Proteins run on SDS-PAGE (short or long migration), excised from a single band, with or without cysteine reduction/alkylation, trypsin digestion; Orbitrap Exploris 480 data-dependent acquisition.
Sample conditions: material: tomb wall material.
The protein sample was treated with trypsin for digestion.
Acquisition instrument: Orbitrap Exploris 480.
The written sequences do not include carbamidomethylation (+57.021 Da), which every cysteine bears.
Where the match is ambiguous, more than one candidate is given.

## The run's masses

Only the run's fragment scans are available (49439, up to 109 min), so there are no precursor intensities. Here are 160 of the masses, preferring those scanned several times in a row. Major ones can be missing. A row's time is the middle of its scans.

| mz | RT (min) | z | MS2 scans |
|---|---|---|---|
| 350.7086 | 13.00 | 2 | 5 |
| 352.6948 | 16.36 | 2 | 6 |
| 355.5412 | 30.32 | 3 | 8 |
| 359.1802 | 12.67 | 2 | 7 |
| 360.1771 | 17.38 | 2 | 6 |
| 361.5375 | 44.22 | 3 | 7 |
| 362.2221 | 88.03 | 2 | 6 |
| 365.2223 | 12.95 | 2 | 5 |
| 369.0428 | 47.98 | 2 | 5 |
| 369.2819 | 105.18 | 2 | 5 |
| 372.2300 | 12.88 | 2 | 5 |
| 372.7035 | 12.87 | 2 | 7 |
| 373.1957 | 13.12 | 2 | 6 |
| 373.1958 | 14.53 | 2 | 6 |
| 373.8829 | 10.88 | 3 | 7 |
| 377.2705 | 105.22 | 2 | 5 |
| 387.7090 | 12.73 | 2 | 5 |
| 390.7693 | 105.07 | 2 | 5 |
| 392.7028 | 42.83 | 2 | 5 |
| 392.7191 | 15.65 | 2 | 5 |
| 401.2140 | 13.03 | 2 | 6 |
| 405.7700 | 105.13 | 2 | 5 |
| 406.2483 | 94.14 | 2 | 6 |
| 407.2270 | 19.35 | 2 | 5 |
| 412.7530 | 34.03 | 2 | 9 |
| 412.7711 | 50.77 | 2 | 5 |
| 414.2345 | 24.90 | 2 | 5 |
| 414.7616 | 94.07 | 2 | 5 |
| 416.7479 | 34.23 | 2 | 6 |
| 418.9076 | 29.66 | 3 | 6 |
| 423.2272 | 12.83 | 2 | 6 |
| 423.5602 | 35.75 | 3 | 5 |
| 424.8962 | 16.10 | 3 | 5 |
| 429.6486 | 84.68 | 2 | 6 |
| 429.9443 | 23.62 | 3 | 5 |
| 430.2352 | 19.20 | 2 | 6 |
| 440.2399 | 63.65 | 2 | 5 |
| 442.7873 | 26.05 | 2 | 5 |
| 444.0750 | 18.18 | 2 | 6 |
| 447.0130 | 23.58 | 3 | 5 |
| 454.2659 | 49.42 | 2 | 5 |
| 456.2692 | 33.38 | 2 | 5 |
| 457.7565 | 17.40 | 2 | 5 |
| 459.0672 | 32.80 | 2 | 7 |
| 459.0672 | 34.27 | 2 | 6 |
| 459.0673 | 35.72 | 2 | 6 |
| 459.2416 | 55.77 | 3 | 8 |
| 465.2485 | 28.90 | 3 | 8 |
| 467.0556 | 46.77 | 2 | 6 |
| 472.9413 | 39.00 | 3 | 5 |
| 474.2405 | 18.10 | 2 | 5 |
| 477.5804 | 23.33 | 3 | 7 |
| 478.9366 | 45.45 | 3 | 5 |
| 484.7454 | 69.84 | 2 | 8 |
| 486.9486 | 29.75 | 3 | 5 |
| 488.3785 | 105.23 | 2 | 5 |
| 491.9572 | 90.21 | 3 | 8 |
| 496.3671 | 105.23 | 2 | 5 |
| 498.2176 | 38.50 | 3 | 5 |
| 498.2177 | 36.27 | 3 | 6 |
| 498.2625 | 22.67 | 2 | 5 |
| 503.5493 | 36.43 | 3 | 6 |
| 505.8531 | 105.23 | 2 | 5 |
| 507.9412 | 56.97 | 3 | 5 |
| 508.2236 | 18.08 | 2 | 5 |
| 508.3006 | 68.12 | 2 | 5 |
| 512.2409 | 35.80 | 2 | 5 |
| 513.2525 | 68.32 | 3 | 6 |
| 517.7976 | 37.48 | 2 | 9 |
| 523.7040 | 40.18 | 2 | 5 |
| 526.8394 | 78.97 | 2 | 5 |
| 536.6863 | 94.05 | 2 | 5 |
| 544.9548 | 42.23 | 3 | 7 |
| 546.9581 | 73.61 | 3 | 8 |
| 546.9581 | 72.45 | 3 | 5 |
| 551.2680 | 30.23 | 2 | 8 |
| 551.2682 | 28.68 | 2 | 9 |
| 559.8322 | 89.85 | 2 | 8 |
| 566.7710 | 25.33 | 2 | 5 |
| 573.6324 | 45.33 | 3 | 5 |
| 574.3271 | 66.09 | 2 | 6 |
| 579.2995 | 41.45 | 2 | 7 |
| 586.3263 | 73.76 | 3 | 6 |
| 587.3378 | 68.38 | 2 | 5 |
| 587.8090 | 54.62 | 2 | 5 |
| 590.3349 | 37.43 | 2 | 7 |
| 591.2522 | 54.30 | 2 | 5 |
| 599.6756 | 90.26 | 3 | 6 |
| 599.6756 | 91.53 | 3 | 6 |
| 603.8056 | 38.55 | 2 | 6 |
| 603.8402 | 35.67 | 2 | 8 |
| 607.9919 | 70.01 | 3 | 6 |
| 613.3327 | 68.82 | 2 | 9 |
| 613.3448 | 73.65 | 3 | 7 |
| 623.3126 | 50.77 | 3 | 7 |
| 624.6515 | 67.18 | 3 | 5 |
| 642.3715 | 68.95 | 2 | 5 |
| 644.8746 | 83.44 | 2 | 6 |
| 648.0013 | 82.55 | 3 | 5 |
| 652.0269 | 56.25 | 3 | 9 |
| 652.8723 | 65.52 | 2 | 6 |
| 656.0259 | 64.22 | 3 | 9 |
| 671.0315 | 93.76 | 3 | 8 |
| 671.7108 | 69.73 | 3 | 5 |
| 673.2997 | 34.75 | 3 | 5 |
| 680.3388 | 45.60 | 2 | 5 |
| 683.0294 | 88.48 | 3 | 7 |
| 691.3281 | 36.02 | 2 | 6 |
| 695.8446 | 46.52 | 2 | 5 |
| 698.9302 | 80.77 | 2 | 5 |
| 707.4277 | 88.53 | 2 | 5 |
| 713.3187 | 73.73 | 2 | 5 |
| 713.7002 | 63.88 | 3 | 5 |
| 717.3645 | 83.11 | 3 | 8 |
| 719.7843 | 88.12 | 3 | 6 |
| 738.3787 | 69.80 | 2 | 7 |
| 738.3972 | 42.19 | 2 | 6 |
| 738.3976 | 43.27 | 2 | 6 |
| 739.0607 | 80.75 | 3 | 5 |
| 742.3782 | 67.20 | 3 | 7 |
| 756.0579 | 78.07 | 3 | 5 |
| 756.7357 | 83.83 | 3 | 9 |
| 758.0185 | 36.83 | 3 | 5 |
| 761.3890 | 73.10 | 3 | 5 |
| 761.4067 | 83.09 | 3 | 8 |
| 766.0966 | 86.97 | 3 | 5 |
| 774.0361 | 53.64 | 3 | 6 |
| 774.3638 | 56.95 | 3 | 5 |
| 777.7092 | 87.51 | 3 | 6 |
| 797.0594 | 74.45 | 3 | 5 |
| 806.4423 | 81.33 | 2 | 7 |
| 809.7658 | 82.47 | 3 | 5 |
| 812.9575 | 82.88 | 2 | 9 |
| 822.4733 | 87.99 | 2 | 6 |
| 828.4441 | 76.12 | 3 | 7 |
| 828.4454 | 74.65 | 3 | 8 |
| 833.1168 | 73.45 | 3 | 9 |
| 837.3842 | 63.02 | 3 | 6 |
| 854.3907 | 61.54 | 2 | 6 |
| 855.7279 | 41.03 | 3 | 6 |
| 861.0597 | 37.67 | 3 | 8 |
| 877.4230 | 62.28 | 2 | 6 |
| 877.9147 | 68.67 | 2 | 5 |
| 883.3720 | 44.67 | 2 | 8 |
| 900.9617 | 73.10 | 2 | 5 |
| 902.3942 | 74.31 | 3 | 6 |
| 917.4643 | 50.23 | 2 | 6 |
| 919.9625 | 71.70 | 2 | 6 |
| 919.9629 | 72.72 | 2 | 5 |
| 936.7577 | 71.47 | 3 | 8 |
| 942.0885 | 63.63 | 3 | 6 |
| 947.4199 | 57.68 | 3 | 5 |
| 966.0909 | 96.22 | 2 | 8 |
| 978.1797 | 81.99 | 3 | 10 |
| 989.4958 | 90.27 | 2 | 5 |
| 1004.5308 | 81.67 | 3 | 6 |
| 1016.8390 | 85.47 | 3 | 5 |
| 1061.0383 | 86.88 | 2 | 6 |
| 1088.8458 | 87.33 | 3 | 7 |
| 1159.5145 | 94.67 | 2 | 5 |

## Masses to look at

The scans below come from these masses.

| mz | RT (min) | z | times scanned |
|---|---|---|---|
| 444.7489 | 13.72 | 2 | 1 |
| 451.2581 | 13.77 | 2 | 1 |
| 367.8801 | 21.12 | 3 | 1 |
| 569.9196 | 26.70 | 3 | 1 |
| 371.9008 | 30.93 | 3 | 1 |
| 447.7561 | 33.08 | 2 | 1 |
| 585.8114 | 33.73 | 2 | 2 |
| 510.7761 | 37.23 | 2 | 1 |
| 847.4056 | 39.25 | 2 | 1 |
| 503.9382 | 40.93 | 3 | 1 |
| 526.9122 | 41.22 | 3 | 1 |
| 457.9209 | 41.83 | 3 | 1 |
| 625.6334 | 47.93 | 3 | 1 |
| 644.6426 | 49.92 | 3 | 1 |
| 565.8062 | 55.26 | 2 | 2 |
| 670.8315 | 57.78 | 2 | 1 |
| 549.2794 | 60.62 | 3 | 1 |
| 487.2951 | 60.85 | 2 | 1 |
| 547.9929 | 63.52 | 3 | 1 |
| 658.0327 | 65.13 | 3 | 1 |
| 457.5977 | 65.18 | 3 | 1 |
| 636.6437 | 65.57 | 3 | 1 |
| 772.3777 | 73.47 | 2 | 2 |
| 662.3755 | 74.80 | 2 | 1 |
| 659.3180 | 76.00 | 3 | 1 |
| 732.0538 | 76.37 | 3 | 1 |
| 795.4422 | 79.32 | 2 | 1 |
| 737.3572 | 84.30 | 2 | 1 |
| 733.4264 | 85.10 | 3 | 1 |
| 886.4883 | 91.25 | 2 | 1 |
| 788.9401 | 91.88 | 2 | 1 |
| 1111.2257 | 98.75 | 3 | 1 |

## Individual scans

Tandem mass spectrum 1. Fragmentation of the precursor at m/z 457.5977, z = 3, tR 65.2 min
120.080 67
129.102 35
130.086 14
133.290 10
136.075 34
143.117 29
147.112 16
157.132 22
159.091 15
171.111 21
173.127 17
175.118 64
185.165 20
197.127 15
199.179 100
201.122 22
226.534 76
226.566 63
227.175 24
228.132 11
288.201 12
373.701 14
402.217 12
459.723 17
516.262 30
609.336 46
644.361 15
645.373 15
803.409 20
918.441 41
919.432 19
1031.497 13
Assigned peaks: imm. Y at 136.075, internal SL-CO at 173.127, y1 at 175.118, a2 at 199.179, internal SL at 201.122, b2 at 227.175, y6++ at 373.701, y7++ at 402.217, y8++ at 459.723, y9++ at 516.262, y5 at 609.336, y7 at 803.409, y8 at 918.441
Call: LLLLDGHSLAYR
Certainty: 0.99

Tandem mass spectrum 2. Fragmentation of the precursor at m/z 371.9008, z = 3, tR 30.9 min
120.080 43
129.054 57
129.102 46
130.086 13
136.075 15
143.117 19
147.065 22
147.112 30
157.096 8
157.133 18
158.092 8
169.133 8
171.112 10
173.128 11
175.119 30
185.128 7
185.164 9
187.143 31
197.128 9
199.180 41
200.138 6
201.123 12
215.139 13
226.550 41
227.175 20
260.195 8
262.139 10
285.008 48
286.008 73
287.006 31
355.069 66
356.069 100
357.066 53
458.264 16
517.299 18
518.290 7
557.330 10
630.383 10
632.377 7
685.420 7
Assigned peaks: y1-H2O at 129.102, y1-NH3 at 130.086, y1 at 147.112, a2 at 187.143, b2-H2O at 197.128, b2 at 215.139, y2 at 262.139, y4 at 458.264, y5 at 557.330, y6 at 685.420
Call: ITTIKVPVDK
Certainty: 0.90

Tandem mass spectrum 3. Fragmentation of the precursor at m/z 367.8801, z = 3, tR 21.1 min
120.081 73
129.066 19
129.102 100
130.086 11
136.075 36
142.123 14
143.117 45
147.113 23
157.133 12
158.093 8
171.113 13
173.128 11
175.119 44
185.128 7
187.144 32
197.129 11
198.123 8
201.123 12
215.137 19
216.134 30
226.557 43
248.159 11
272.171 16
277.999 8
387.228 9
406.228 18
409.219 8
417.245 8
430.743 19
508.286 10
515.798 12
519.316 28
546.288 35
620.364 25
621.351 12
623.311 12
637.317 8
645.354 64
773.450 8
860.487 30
Assigned peaks: b2 at 129.066, y1-NH3 at 158.093, y1 at 175.119, y6++ at 387.228, y3 at 417.245, y7++ at 430.743, y9++ at 515.798, y4 at 546.288, y5 at 645.354, y6 at 773.450, y7 at 860.487
Call: AGISKVEIER
Certainty: 0.99

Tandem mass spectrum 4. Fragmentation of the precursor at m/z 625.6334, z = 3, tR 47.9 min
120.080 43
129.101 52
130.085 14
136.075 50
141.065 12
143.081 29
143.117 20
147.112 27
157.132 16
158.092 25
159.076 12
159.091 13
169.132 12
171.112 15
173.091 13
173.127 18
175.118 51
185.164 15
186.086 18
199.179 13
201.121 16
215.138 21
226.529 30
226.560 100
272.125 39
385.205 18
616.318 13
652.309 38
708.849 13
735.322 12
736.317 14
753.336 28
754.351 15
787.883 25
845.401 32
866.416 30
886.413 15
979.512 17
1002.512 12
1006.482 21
Assigned peaks: a2 at 158.092, y1 at 175.118, b2 at 186.086, y12++ at 652.309, y13++ at 708.849, y15++ at 787.883, y16++ at 845.401
Call: NADGTLGEATDLADRAER
Certainty: 0.90

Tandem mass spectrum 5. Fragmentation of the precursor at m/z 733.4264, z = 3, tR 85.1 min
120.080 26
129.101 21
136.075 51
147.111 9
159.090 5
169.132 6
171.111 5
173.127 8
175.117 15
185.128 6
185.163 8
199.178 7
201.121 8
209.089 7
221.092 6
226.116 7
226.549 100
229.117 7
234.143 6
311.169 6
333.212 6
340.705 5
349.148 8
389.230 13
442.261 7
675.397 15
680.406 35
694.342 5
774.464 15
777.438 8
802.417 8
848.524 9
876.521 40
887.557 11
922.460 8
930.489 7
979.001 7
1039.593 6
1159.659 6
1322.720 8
Assigned peaks: y1-H2O at 129.101, imm. Y at 136.075, y1 at 147.111, internal VT-CO at 173.127, b3-H2O++ at 175.117, internal VT at 201.121, internal YG at 221.092, y2 at 234.143, y3 at 333.212, b6++ at 340.705, b7++ at 389.230, internal QLVT at 442.261, y6 at 675.397, b6 at 680.406, y7 at 774.464, a8 at 848.524, b8 at 876.521, y8 at 887.557, b9 at 1039.593, y11 at 1159.659, y12 at 1322.720
Call: RPLVVDPVYGSQLVTQLVSK
Certainty: 0.99

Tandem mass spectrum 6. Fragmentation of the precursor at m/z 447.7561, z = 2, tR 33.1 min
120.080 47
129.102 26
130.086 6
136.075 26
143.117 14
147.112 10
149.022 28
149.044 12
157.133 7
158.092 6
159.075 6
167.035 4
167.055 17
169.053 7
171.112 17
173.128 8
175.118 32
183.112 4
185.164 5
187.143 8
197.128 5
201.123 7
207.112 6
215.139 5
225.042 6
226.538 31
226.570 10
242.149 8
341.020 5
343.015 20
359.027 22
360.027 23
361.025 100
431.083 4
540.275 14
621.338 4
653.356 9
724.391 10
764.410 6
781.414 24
Assigned peaks: imm. Y at 136.075, a2 at 143.117, y1-NH3 at 158.092, b2 at 171.112, y1 at 175.118, b3 at 242.149, y4 at 540.275, y5 at 653.356, y6 at 724.391, y7 at 781.414
Call: LGALTYTR
Certainty: 0.99

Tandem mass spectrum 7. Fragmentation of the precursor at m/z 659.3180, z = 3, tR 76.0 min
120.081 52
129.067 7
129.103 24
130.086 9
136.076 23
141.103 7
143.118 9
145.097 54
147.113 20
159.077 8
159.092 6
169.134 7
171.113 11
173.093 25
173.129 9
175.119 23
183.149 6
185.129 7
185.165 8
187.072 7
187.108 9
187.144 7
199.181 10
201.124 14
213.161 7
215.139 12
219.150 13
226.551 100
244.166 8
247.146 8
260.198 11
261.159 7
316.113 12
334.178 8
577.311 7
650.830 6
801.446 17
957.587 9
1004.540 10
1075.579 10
Assigned peaks: imm. F at 120.081, y1-H2O at 129.103, y1-NH3 at 130.086, a2 at 145.097, y1 at 147.113, b2 at 173.093, y2 at 260.198, internal ADE at 316.113, y5 at 577.311, y9 at 1004.540, y10 at 1075.579
Call: TADEAFEHASNILGMEIK
Certainty: 0.90

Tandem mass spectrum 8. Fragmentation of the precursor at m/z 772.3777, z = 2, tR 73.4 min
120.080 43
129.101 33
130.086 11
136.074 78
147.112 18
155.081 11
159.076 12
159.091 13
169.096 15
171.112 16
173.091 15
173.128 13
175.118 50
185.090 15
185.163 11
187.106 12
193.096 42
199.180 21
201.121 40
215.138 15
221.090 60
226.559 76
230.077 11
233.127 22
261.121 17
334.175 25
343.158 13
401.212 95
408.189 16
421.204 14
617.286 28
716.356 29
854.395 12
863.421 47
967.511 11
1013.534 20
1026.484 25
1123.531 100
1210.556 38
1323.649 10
Assigned peaks: imm. F at 120.080, imm. Y at 136.074, internal LS-CO at 173.128, y1 at 175.118, internal SP at 185.090, a2 at 193.096, internal LS at 201.121, b2 at 221.090, internal PY-CO at 233.127, internal PY at 261.121, b3 at 334.175, y3 at 401.212, internal PYF at 408.189, b4 at 421.204, y5 at 617.286, y6 at 716.356, y7 at 863.421, y8 at 1026.484, y9 at 1123.531, y10 at 1210.556, y11 at 1323.649
Call: GYLSPYFVTDPER
Certainty: 0.99

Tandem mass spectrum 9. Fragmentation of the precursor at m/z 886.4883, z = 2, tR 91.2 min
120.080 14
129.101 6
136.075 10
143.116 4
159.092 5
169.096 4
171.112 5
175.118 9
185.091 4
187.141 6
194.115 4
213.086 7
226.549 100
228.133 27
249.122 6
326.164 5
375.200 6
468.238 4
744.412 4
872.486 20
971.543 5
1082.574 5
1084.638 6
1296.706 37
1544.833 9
Assigned peaks: imm. F at 120.080, internal IG-CO at 143.116, internal IG at 171.112, y1 at 175.118, internal PD-CO at 185.091, internal PD at 213.086, b2 at 228.133, internal FT at 249.122, b3 at 375.200, y8 at 872.486, y9 at 971.543, y10 at 1084.638, y12 at 1296.706, y14 at 1544.833
Call: VQFTPDLVPTDLIGTR
Certainty: 0.90

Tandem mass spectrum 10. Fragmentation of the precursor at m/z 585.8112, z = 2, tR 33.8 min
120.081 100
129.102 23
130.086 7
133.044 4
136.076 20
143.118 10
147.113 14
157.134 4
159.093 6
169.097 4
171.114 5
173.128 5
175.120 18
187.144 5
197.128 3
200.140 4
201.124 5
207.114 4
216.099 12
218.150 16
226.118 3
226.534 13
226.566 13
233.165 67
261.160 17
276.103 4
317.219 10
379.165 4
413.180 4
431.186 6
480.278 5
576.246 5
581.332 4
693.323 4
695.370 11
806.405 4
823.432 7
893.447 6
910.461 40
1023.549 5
Assigned peaks: imm. F at 120.081, y1-H2O at 129.102, y1-NH3 at 130.086, imm. Y at 136.076, internal VA-CO at 143.118, y1 at 147.113, internal VA at 171.114, y2-H2O at 200.140, y2-NH3 at 201.124, internal SQ at 216.099, y2 at 218.150, a2 at 233.165, b2 at 261.160, y3 at 317.219, internal SQNT at 431.186, y4 at 480.278, y5 at 581.332, y6 at 695.370, y7-NH3 at 806.405, y7 at 823.432, y8-NH3 at 893.447, y8 at 910.461, y9 at 1023.549
Call: FLSQNTYVAK
Certainty: 0.99

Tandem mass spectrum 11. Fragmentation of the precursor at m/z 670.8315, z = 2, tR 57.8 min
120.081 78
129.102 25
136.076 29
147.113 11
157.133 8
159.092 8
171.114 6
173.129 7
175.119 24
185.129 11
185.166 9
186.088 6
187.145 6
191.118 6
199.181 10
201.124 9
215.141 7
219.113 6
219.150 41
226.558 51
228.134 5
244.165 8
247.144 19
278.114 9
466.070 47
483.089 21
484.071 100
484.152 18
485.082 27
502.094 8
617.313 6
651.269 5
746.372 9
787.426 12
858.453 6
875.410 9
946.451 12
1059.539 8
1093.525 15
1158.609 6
Assigned peaks: imm. F at 120.081, y1-H2O at 129.102, y1 at 147.113, y2-NH3 at 201.124, a2 at 219.150, b2 at 247.144, y7 at 746.372, y8 at 875.410, y9 at 946.451, y10 at 1093.525
Call: FVFAEDDGQLAK selected as M+1
Certainty: 0.90

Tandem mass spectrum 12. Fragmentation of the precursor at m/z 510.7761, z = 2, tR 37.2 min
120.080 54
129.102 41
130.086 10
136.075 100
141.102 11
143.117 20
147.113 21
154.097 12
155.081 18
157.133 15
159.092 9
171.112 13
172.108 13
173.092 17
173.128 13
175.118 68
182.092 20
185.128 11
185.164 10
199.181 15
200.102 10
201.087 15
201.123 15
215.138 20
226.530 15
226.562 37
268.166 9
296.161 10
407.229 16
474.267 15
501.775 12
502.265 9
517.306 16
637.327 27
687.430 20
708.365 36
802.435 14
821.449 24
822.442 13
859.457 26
Assigned peaks: imm. Y at 136.075, internal AI-CO at 157.133, a2 at 172.108, y1 at 175.118, b2-H2O at 182.092, internal AI at 185.128, b2 at 200.102, b3-NH3 at 296.161, y4 at 474.267, p-H2O++ at 501.775, p-NH3++ at 502.265, y5 at 637.327, y6 at 708.365, y7 at 821.449
Call: QAIAYALN[+0.9840]R
Certainty: 0.98

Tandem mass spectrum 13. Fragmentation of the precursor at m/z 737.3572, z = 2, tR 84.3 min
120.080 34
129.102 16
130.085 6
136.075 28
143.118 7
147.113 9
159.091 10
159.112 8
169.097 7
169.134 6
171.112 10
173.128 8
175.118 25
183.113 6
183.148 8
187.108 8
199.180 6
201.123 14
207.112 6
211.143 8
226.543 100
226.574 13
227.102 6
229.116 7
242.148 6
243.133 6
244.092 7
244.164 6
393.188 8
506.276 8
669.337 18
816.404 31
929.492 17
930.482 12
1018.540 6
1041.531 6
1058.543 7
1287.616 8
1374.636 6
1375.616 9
Assigned peaks: imm. F at 120.080, imm. Y at 136.075, a2 at 159.112, b2-H2O at 169.097, y1 at 175.118, b2 at 187.108, y3 at 393.188, y4 at 506.276, y5 at 669.337, y6 at 816.404, y7 at 929.492, y10 at 1287.616, y11 at 1374.636
Call: VSDDQLFYLMSR
Certainty: 0.99

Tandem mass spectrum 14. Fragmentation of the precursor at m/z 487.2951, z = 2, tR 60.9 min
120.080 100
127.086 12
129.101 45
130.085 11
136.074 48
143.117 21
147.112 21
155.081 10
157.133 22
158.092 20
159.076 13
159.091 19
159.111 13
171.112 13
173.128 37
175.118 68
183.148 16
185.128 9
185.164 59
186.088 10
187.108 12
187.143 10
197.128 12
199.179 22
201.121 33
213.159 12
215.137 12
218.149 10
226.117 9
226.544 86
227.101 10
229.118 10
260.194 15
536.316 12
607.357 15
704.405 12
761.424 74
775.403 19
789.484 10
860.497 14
Assigned peaks: imm. F at 120.080, y1-NH3 at 158.092, y1 at 175.118, a2 at 185.164, b2 at 213.159, internal GPA at 226.117, y4 at 536.316, y5 at 607.357, y6 at 704.405, y7 at 761.424, y8 at 860.497
Call: IVGPAFTLR
Certainty: 0.75
Next best: IVGPAIFTR [0.20]
The evidence is split between these peptides.

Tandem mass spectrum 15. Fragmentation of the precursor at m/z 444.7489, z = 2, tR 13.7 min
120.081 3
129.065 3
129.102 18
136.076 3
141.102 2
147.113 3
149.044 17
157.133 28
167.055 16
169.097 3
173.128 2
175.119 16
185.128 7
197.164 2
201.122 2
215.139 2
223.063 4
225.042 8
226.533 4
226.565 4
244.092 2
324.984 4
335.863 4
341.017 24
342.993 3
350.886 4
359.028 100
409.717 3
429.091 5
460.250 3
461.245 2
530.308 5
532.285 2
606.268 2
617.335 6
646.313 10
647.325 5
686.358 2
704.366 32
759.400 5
Assigned peaks: y1 at 175.119, y4 at 460.250, y6 at 646.313, y7 at 759.400
Call: KIADVADR selected as M+1
Certainty: 0.70
Next best: other [0.30]

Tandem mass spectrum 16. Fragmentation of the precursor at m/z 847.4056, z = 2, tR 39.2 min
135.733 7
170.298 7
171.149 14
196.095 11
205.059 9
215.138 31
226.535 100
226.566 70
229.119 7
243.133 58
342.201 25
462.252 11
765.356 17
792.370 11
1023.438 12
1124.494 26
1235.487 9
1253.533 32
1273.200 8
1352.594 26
Assigned peaks: a2 at 215.138, internal VE at 229.119, b2 at 243.133, b3 at 342.201, y4 at 462.252, y7 at 765.356, y9 at 1023.438, y10 at 1124.494, y11 at 1253.533, y12 at 1352.594
Call: ELVVETEESSESVEK
Certainty: 0.99

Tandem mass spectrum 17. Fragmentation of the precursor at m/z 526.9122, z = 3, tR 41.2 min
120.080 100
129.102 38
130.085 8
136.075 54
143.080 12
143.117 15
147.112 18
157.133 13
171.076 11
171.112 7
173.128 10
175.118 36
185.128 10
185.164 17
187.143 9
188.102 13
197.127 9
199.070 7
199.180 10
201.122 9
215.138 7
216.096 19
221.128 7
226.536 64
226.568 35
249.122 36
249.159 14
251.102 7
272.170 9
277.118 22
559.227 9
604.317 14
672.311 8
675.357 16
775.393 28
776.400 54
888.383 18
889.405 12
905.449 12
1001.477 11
Assigned peaks: imm. F at 120.080, y1-H2O at 129.102, y1-NH3 at 130.085, y1 at 147.112, a2 at 188.102, b2-NH3 at 199.070, b2 at 216.096, y4 at 559.227, y5 at 672.311, y7 at 888.383, b8-H2O at 889.405, y8 at 1001.477
Call: NTFSQLSELHCDK
Certainty: 0.99

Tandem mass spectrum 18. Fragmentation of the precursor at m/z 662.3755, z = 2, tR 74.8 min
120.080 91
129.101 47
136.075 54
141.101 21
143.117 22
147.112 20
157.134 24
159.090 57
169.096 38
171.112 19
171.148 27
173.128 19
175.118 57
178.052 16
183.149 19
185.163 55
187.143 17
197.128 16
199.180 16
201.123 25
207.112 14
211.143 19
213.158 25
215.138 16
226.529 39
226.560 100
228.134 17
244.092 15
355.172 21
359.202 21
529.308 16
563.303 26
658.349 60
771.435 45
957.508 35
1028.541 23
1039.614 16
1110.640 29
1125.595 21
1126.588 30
Assigned peaks: imm. W at 159.090, a2 at 171.148, y1 at 175.118, internal PAW at 355.172, y3 at 359.202, y5 at 529.308, y10++ at 563.303, y6 at 658.349, y7 at 771.435, y8 at 957.508, y9 at 1028.541, y10 at 1125.595
Call: VVPAWLEAVPSR
Certainty: 0.99

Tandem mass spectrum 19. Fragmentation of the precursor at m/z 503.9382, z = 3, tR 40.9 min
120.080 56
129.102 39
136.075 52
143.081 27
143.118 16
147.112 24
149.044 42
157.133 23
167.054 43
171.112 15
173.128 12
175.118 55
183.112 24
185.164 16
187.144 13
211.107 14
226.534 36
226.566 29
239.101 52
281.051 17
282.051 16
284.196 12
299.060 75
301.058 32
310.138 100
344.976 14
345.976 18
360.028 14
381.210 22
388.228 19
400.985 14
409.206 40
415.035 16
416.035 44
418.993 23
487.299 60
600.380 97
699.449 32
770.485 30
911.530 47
Assigned peaks: b2 at 143.081
Call: AAAAIVALADSSQKGH
Certainty: 0.45
Next best: other [0.55]

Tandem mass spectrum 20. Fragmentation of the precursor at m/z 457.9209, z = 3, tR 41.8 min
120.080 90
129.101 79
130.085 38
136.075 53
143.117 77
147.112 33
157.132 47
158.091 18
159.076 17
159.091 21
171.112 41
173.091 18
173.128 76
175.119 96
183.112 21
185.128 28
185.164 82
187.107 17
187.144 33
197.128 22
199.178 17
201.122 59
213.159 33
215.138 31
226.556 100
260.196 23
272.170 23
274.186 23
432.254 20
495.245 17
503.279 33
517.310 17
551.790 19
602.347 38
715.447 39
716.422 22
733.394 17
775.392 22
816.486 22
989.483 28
Assigned peaks: a2 at 143.117, y1-NH3 at 158.091, b2 at 171.112, y1 at 175.119, y3 at 432.254, y8++ at 495.245, y9++ at 551.790, y6 at 775.392, y8 at 989.483
Call: AVVLDVDVEKER
Certainty: 0.99

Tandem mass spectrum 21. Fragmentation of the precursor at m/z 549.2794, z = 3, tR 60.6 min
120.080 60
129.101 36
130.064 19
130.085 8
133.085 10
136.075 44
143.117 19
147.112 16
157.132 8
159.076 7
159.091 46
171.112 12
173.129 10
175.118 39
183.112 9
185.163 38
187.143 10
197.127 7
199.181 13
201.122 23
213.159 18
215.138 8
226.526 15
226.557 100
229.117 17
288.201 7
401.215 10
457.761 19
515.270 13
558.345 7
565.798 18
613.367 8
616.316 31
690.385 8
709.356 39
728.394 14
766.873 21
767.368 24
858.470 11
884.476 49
Assigned peaks: imm. W at 159.091, y1 at 175.118, a2 at 201.122, b2 at 229.117, y6++ at 401.215, y7++ at 457.761, y8++ at 515.270, y4 at 558.345, y9++ at 565.798, y10++ at 616.316, y11++ at 709.356, y12++ at 766.873, y12++ iso1 at 767.368
Call: LDWTTDLQDQVRR
Certainty: 0.99

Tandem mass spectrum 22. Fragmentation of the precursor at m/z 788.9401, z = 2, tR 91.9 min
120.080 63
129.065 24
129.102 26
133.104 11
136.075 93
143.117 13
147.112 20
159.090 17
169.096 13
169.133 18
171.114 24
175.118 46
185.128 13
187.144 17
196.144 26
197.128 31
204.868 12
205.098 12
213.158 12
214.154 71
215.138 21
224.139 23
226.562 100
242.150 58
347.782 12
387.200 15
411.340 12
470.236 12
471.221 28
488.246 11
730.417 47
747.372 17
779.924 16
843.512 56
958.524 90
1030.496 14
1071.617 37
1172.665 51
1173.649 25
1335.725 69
Assigned peaks: internal GA at 129.065, imm. Y at 136.075, internal LG-CO at 143.117, internal LG at 171.114, y1 at 175.118, internal AL at 185.128, internal TL-CO at 187.144, internal TL-H2O at 197.128, internal LV at 213.158, a2 at 214.154, internal TL at 215.138, b2-H2O at 224.139, b2 at 242.150, b3-H2O at 387.200, b4-H2O at 488.246, y8 at 730.417, p-H2O++ at 779.924, y9 at 843.512, y10 at 958.524, y11 at 1071.617, y12 at 1172.665, y13 at 1335.725
Call: QIYTLDLGALVAGSR
Certainty: 0.50
Next best: QLYTLDLGALVAGSR [0.50]
These differ only by I and L, which have the same mass.

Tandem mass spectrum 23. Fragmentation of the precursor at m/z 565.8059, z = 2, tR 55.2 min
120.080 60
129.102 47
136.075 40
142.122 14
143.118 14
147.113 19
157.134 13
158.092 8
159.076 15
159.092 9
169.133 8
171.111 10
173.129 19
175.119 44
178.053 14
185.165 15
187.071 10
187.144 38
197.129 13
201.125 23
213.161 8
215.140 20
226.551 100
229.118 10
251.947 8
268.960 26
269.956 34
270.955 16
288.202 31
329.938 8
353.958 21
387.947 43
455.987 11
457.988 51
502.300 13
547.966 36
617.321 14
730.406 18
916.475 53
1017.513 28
Assigned peaks: y1-NH3 at 158.092, y1 at 175.119, a2 at 187.144, b2-H2O at 197.129, b2 at 215.140, y2 at 288.202, y4 at 502.300, y5 at 617.321, y6 at 730.406, y8 at 916.475, y9 at 1017.513
Call: ITGELDVDLR
Certainty: 0.99

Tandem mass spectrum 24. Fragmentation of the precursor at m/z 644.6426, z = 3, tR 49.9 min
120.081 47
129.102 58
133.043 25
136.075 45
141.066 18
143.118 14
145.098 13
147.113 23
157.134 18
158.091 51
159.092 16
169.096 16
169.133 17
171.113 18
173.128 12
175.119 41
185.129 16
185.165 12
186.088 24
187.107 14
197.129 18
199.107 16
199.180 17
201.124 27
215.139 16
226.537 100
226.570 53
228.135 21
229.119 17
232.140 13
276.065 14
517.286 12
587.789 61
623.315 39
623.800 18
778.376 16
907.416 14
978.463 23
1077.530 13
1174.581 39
Assigned peaks: imm. C(cam) at 133.043, a2 at 158.091, y1 at 175.119, b2 at 186.088, y2 at 232.140, y11++ at 587.789, y12++ at 623.315, y7 at 778.376, y8 at 907.416, y9 at 978.463, y10 at 1077.530, y11 at 1174.581
Call: NACDILAPVAESTKDDGR
Certainty: 0.99

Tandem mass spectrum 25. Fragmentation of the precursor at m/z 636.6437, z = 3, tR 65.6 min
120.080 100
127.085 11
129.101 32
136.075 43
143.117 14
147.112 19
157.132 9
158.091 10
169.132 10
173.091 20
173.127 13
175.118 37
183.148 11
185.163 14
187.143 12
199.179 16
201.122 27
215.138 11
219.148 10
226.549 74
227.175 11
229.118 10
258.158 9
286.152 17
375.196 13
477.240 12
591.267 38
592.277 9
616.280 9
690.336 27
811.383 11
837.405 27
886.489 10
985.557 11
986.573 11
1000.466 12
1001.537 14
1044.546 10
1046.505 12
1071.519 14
Assigned peaks: imm. F at 120.080, imm. Y at 136.075, y1-NH3 at 158.091, internal IS-CO at 173.127, y1 at 175.118, internal IS at 201.122, y2-H2O at 286.152, y3 at 375.196, y5 at 591.267, y6 at 690.336, y7 at 837.405, y8 at 1000.466
Call: FDKGYISPYFVTDAER
Certainty: 0.90

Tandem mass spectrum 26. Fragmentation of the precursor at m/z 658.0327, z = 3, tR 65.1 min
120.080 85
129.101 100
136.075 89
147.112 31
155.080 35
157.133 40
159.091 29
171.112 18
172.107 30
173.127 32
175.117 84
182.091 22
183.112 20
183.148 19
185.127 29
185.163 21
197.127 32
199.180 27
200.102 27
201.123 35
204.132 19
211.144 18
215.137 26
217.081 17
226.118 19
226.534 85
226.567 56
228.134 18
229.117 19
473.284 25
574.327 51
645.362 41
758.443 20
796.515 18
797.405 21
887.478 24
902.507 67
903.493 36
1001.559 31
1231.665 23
Assigned peaks: a2 at 172.107, y1 at 175.117, b2-H2O at 182.091, b2 at 200.102, y5 at 473.284, y6 at 574.327, y7 at 645.362, y8 at 758.443, y10 at 902.507, y11 at 1001.559, y13 at 1231.665
Call: QAAAASLKTEVGSLATGLAGR
Certainty: 0.90

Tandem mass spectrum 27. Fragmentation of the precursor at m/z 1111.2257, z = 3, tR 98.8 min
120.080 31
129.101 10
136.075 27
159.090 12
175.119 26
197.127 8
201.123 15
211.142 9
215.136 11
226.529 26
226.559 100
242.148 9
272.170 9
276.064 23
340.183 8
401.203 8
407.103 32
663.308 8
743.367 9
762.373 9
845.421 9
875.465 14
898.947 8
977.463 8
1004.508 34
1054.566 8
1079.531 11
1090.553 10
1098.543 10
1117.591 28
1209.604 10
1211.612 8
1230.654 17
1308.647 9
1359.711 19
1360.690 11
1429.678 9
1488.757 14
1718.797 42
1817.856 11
Assigned peaks: imm. F at 120.080, a2 at 129.101, y1 at 175.119, y5 at 663.308, y6 at 762.373, y7 at 875.465, y8 at 1004.508, y9 at 1117.591, y10 at 1230.654, y11 at 1359.711, y12 at 1488.757, y14 at 1718.797, y15 at 1817.856
Call: GVPALVVFM[+15.9949]NKVDQVDDEELLELVEMEVR
Certainty: 0.90

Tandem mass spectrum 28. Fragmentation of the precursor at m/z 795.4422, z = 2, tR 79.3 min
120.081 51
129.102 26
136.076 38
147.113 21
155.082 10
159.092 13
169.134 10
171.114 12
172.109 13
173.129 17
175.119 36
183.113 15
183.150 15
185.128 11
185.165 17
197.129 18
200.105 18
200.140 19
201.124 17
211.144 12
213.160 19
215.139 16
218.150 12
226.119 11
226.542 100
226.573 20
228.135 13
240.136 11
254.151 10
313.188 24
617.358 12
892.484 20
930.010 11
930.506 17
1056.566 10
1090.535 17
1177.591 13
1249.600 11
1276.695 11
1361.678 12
Assigned peaks: imm. F at 120.081, y1-H2O at 129.102, y1 at 147.113, a2 at 172.109, b2 at 200.105, y2-H2O at 200.140, y2-NH3 at 201.124, y2 at 218.150, b3 at 313.188, y7 at 617.358, y9 at 892.484, y13 at 1276.695
Call: QAIVDAVFQGAATVAK selected as M+1
Certainty: 0.80
Next best: other [0.20]

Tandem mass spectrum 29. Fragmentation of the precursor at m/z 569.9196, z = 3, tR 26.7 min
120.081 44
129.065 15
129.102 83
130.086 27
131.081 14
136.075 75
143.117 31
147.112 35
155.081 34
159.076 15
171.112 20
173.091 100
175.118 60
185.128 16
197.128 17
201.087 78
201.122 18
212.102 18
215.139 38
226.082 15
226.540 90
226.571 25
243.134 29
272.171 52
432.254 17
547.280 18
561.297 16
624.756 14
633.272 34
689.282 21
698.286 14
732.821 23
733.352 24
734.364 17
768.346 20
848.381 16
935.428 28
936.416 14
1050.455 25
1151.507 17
Assigned peaks: y1-H2O at 129.102, y1-NH3 at 130.086, y1 at 147.112, a2 at 173.091, b2 at 201.087, y3 at 432.254, y4 at 547.280, y10-NH3++ at 624.756, y10++ at 633.272, y11-NH3++ at 689.282, y5 at 733.352, y6 at 848.381, y7 at 935.428, y8 at 1050.455, y9 at 1151.507
Call: AEIENTDSDWDREK
Certainty: 0.99

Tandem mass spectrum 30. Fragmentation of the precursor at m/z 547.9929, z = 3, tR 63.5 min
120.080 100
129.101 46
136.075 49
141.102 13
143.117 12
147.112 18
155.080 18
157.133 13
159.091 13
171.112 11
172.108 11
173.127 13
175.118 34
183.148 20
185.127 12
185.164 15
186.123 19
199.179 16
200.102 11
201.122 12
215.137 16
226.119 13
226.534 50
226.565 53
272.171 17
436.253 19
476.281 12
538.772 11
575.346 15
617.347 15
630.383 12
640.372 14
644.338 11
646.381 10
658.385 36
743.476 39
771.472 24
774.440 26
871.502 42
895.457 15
Assigned peaks: y1 at 175.118, b3++ at 186.123, internal GAA at 200.102, internal PGA at 226.119, y9++ at 436.253, y4 at 476.281, y5 at 575.346, b6-H2O at 640.372, y6 at 646.381, b6 at 658.385, a7 at 743.476, b7 at 771.472, y8 at 774.440, y9 at 871.502
Call: RTLLSSIPGAAVTSIR
Certainty: 0.99

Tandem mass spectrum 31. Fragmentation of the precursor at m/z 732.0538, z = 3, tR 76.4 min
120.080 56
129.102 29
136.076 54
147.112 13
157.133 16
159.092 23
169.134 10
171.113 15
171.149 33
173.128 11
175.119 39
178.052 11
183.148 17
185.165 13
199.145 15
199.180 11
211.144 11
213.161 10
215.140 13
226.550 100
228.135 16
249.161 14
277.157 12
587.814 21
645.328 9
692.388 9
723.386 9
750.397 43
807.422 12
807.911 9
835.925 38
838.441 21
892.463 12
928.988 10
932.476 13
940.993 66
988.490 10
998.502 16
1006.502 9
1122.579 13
Assigned peaks: a2 at 171.149, y1 at 175.119, b2 at 199.145, internal GLG at 228.135, y11++ at 587.814, y12++ at 645.328, y14++ at 750.397, y15++ at 807.422, y16++ at 835.925, y17++ at 892.463, y18-NH3++ at 932.476, y18++ at 940.993, y19++ at 998.502
Call: VVDPLGNPIDGLGEIETSGRR
Certainty: 0.90

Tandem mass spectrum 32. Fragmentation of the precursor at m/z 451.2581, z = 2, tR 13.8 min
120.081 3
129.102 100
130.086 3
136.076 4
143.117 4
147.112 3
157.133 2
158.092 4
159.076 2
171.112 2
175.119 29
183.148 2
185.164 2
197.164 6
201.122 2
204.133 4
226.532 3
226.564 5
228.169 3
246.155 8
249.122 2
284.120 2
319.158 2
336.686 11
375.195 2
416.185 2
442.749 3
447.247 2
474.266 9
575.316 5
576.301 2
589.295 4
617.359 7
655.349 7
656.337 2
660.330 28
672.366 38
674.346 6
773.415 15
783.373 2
Assigned peaks: no assignments
Call: unidentified

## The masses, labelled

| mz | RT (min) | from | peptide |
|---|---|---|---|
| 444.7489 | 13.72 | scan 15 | KIADVADR selected as M+1 (uncertain) |
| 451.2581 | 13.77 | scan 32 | unlabelled |
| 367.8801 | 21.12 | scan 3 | AGISKVEIER |
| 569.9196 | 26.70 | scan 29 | AEIENTDSDWDREK |
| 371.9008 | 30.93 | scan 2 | ITTIKVPVDK |
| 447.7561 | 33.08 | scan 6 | LGALTYTR |
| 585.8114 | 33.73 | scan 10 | FLSQNTYVAK |
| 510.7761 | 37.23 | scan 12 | QAIAYALN[+0.9840]R |
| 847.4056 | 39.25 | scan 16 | ELVVETEESSESVEK |
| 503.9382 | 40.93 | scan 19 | AAAAIVALADSSQKGH (only a guess) |
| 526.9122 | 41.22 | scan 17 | NTFSQLSELHCDK |
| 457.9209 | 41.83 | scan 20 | AVVLDVDVEKER |
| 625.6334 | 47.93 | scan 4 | NADGTLGEATDLADRAER |
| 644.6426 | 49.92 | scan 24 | NACDILAPVAESTKDDGR |
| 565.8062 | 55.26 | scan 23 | ITGELDVDLR |
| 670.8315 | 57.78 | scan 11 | FVFAEDDGQLAK selected as M+1 |
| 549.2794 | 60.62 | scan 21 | LDWTTDLQDQVRR |
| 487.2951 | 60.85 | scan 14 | IVGPAFTLR (uncertain) |
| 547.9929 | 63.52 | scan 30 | RTLLSSIPGAAVTSIR |
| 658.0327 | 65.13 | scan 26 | QAAAASLKTEVGSLATGLAGR |
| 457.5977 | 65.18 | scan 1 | LLLLDGHSLAYR |
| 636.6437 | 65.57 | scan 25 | FDKGYISPYFVTDAER |
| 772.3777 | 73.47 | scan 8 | GYLSPYFVTDPER |
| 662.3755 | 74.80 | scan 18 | VVPAWLEAVPSR |
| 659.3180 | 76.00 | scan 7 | TADEAFEHASNILGMEIK |
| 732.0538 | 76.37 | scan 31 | VVDPLGNPIDGLGEIETSGRR |
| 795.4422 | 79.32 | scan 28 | QAIVDAVFQGAATVAK selected as M+1 (uncertain) |
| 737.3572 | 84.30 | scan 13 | VSDDQLFYLMSR |
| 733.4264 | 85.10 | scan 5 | RPLVVDPVYGSQLVTQLVSK |
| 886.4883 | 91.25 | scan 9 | VQFTPDLVPTDLIGTR |
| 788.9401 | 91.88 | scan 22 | QIYTLDLGALVAGSR (I or L uncertain) |
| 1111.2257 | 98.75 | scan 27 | GVPALVVFM[+15.9949]NKVDQVDDEELLELVEMEVR |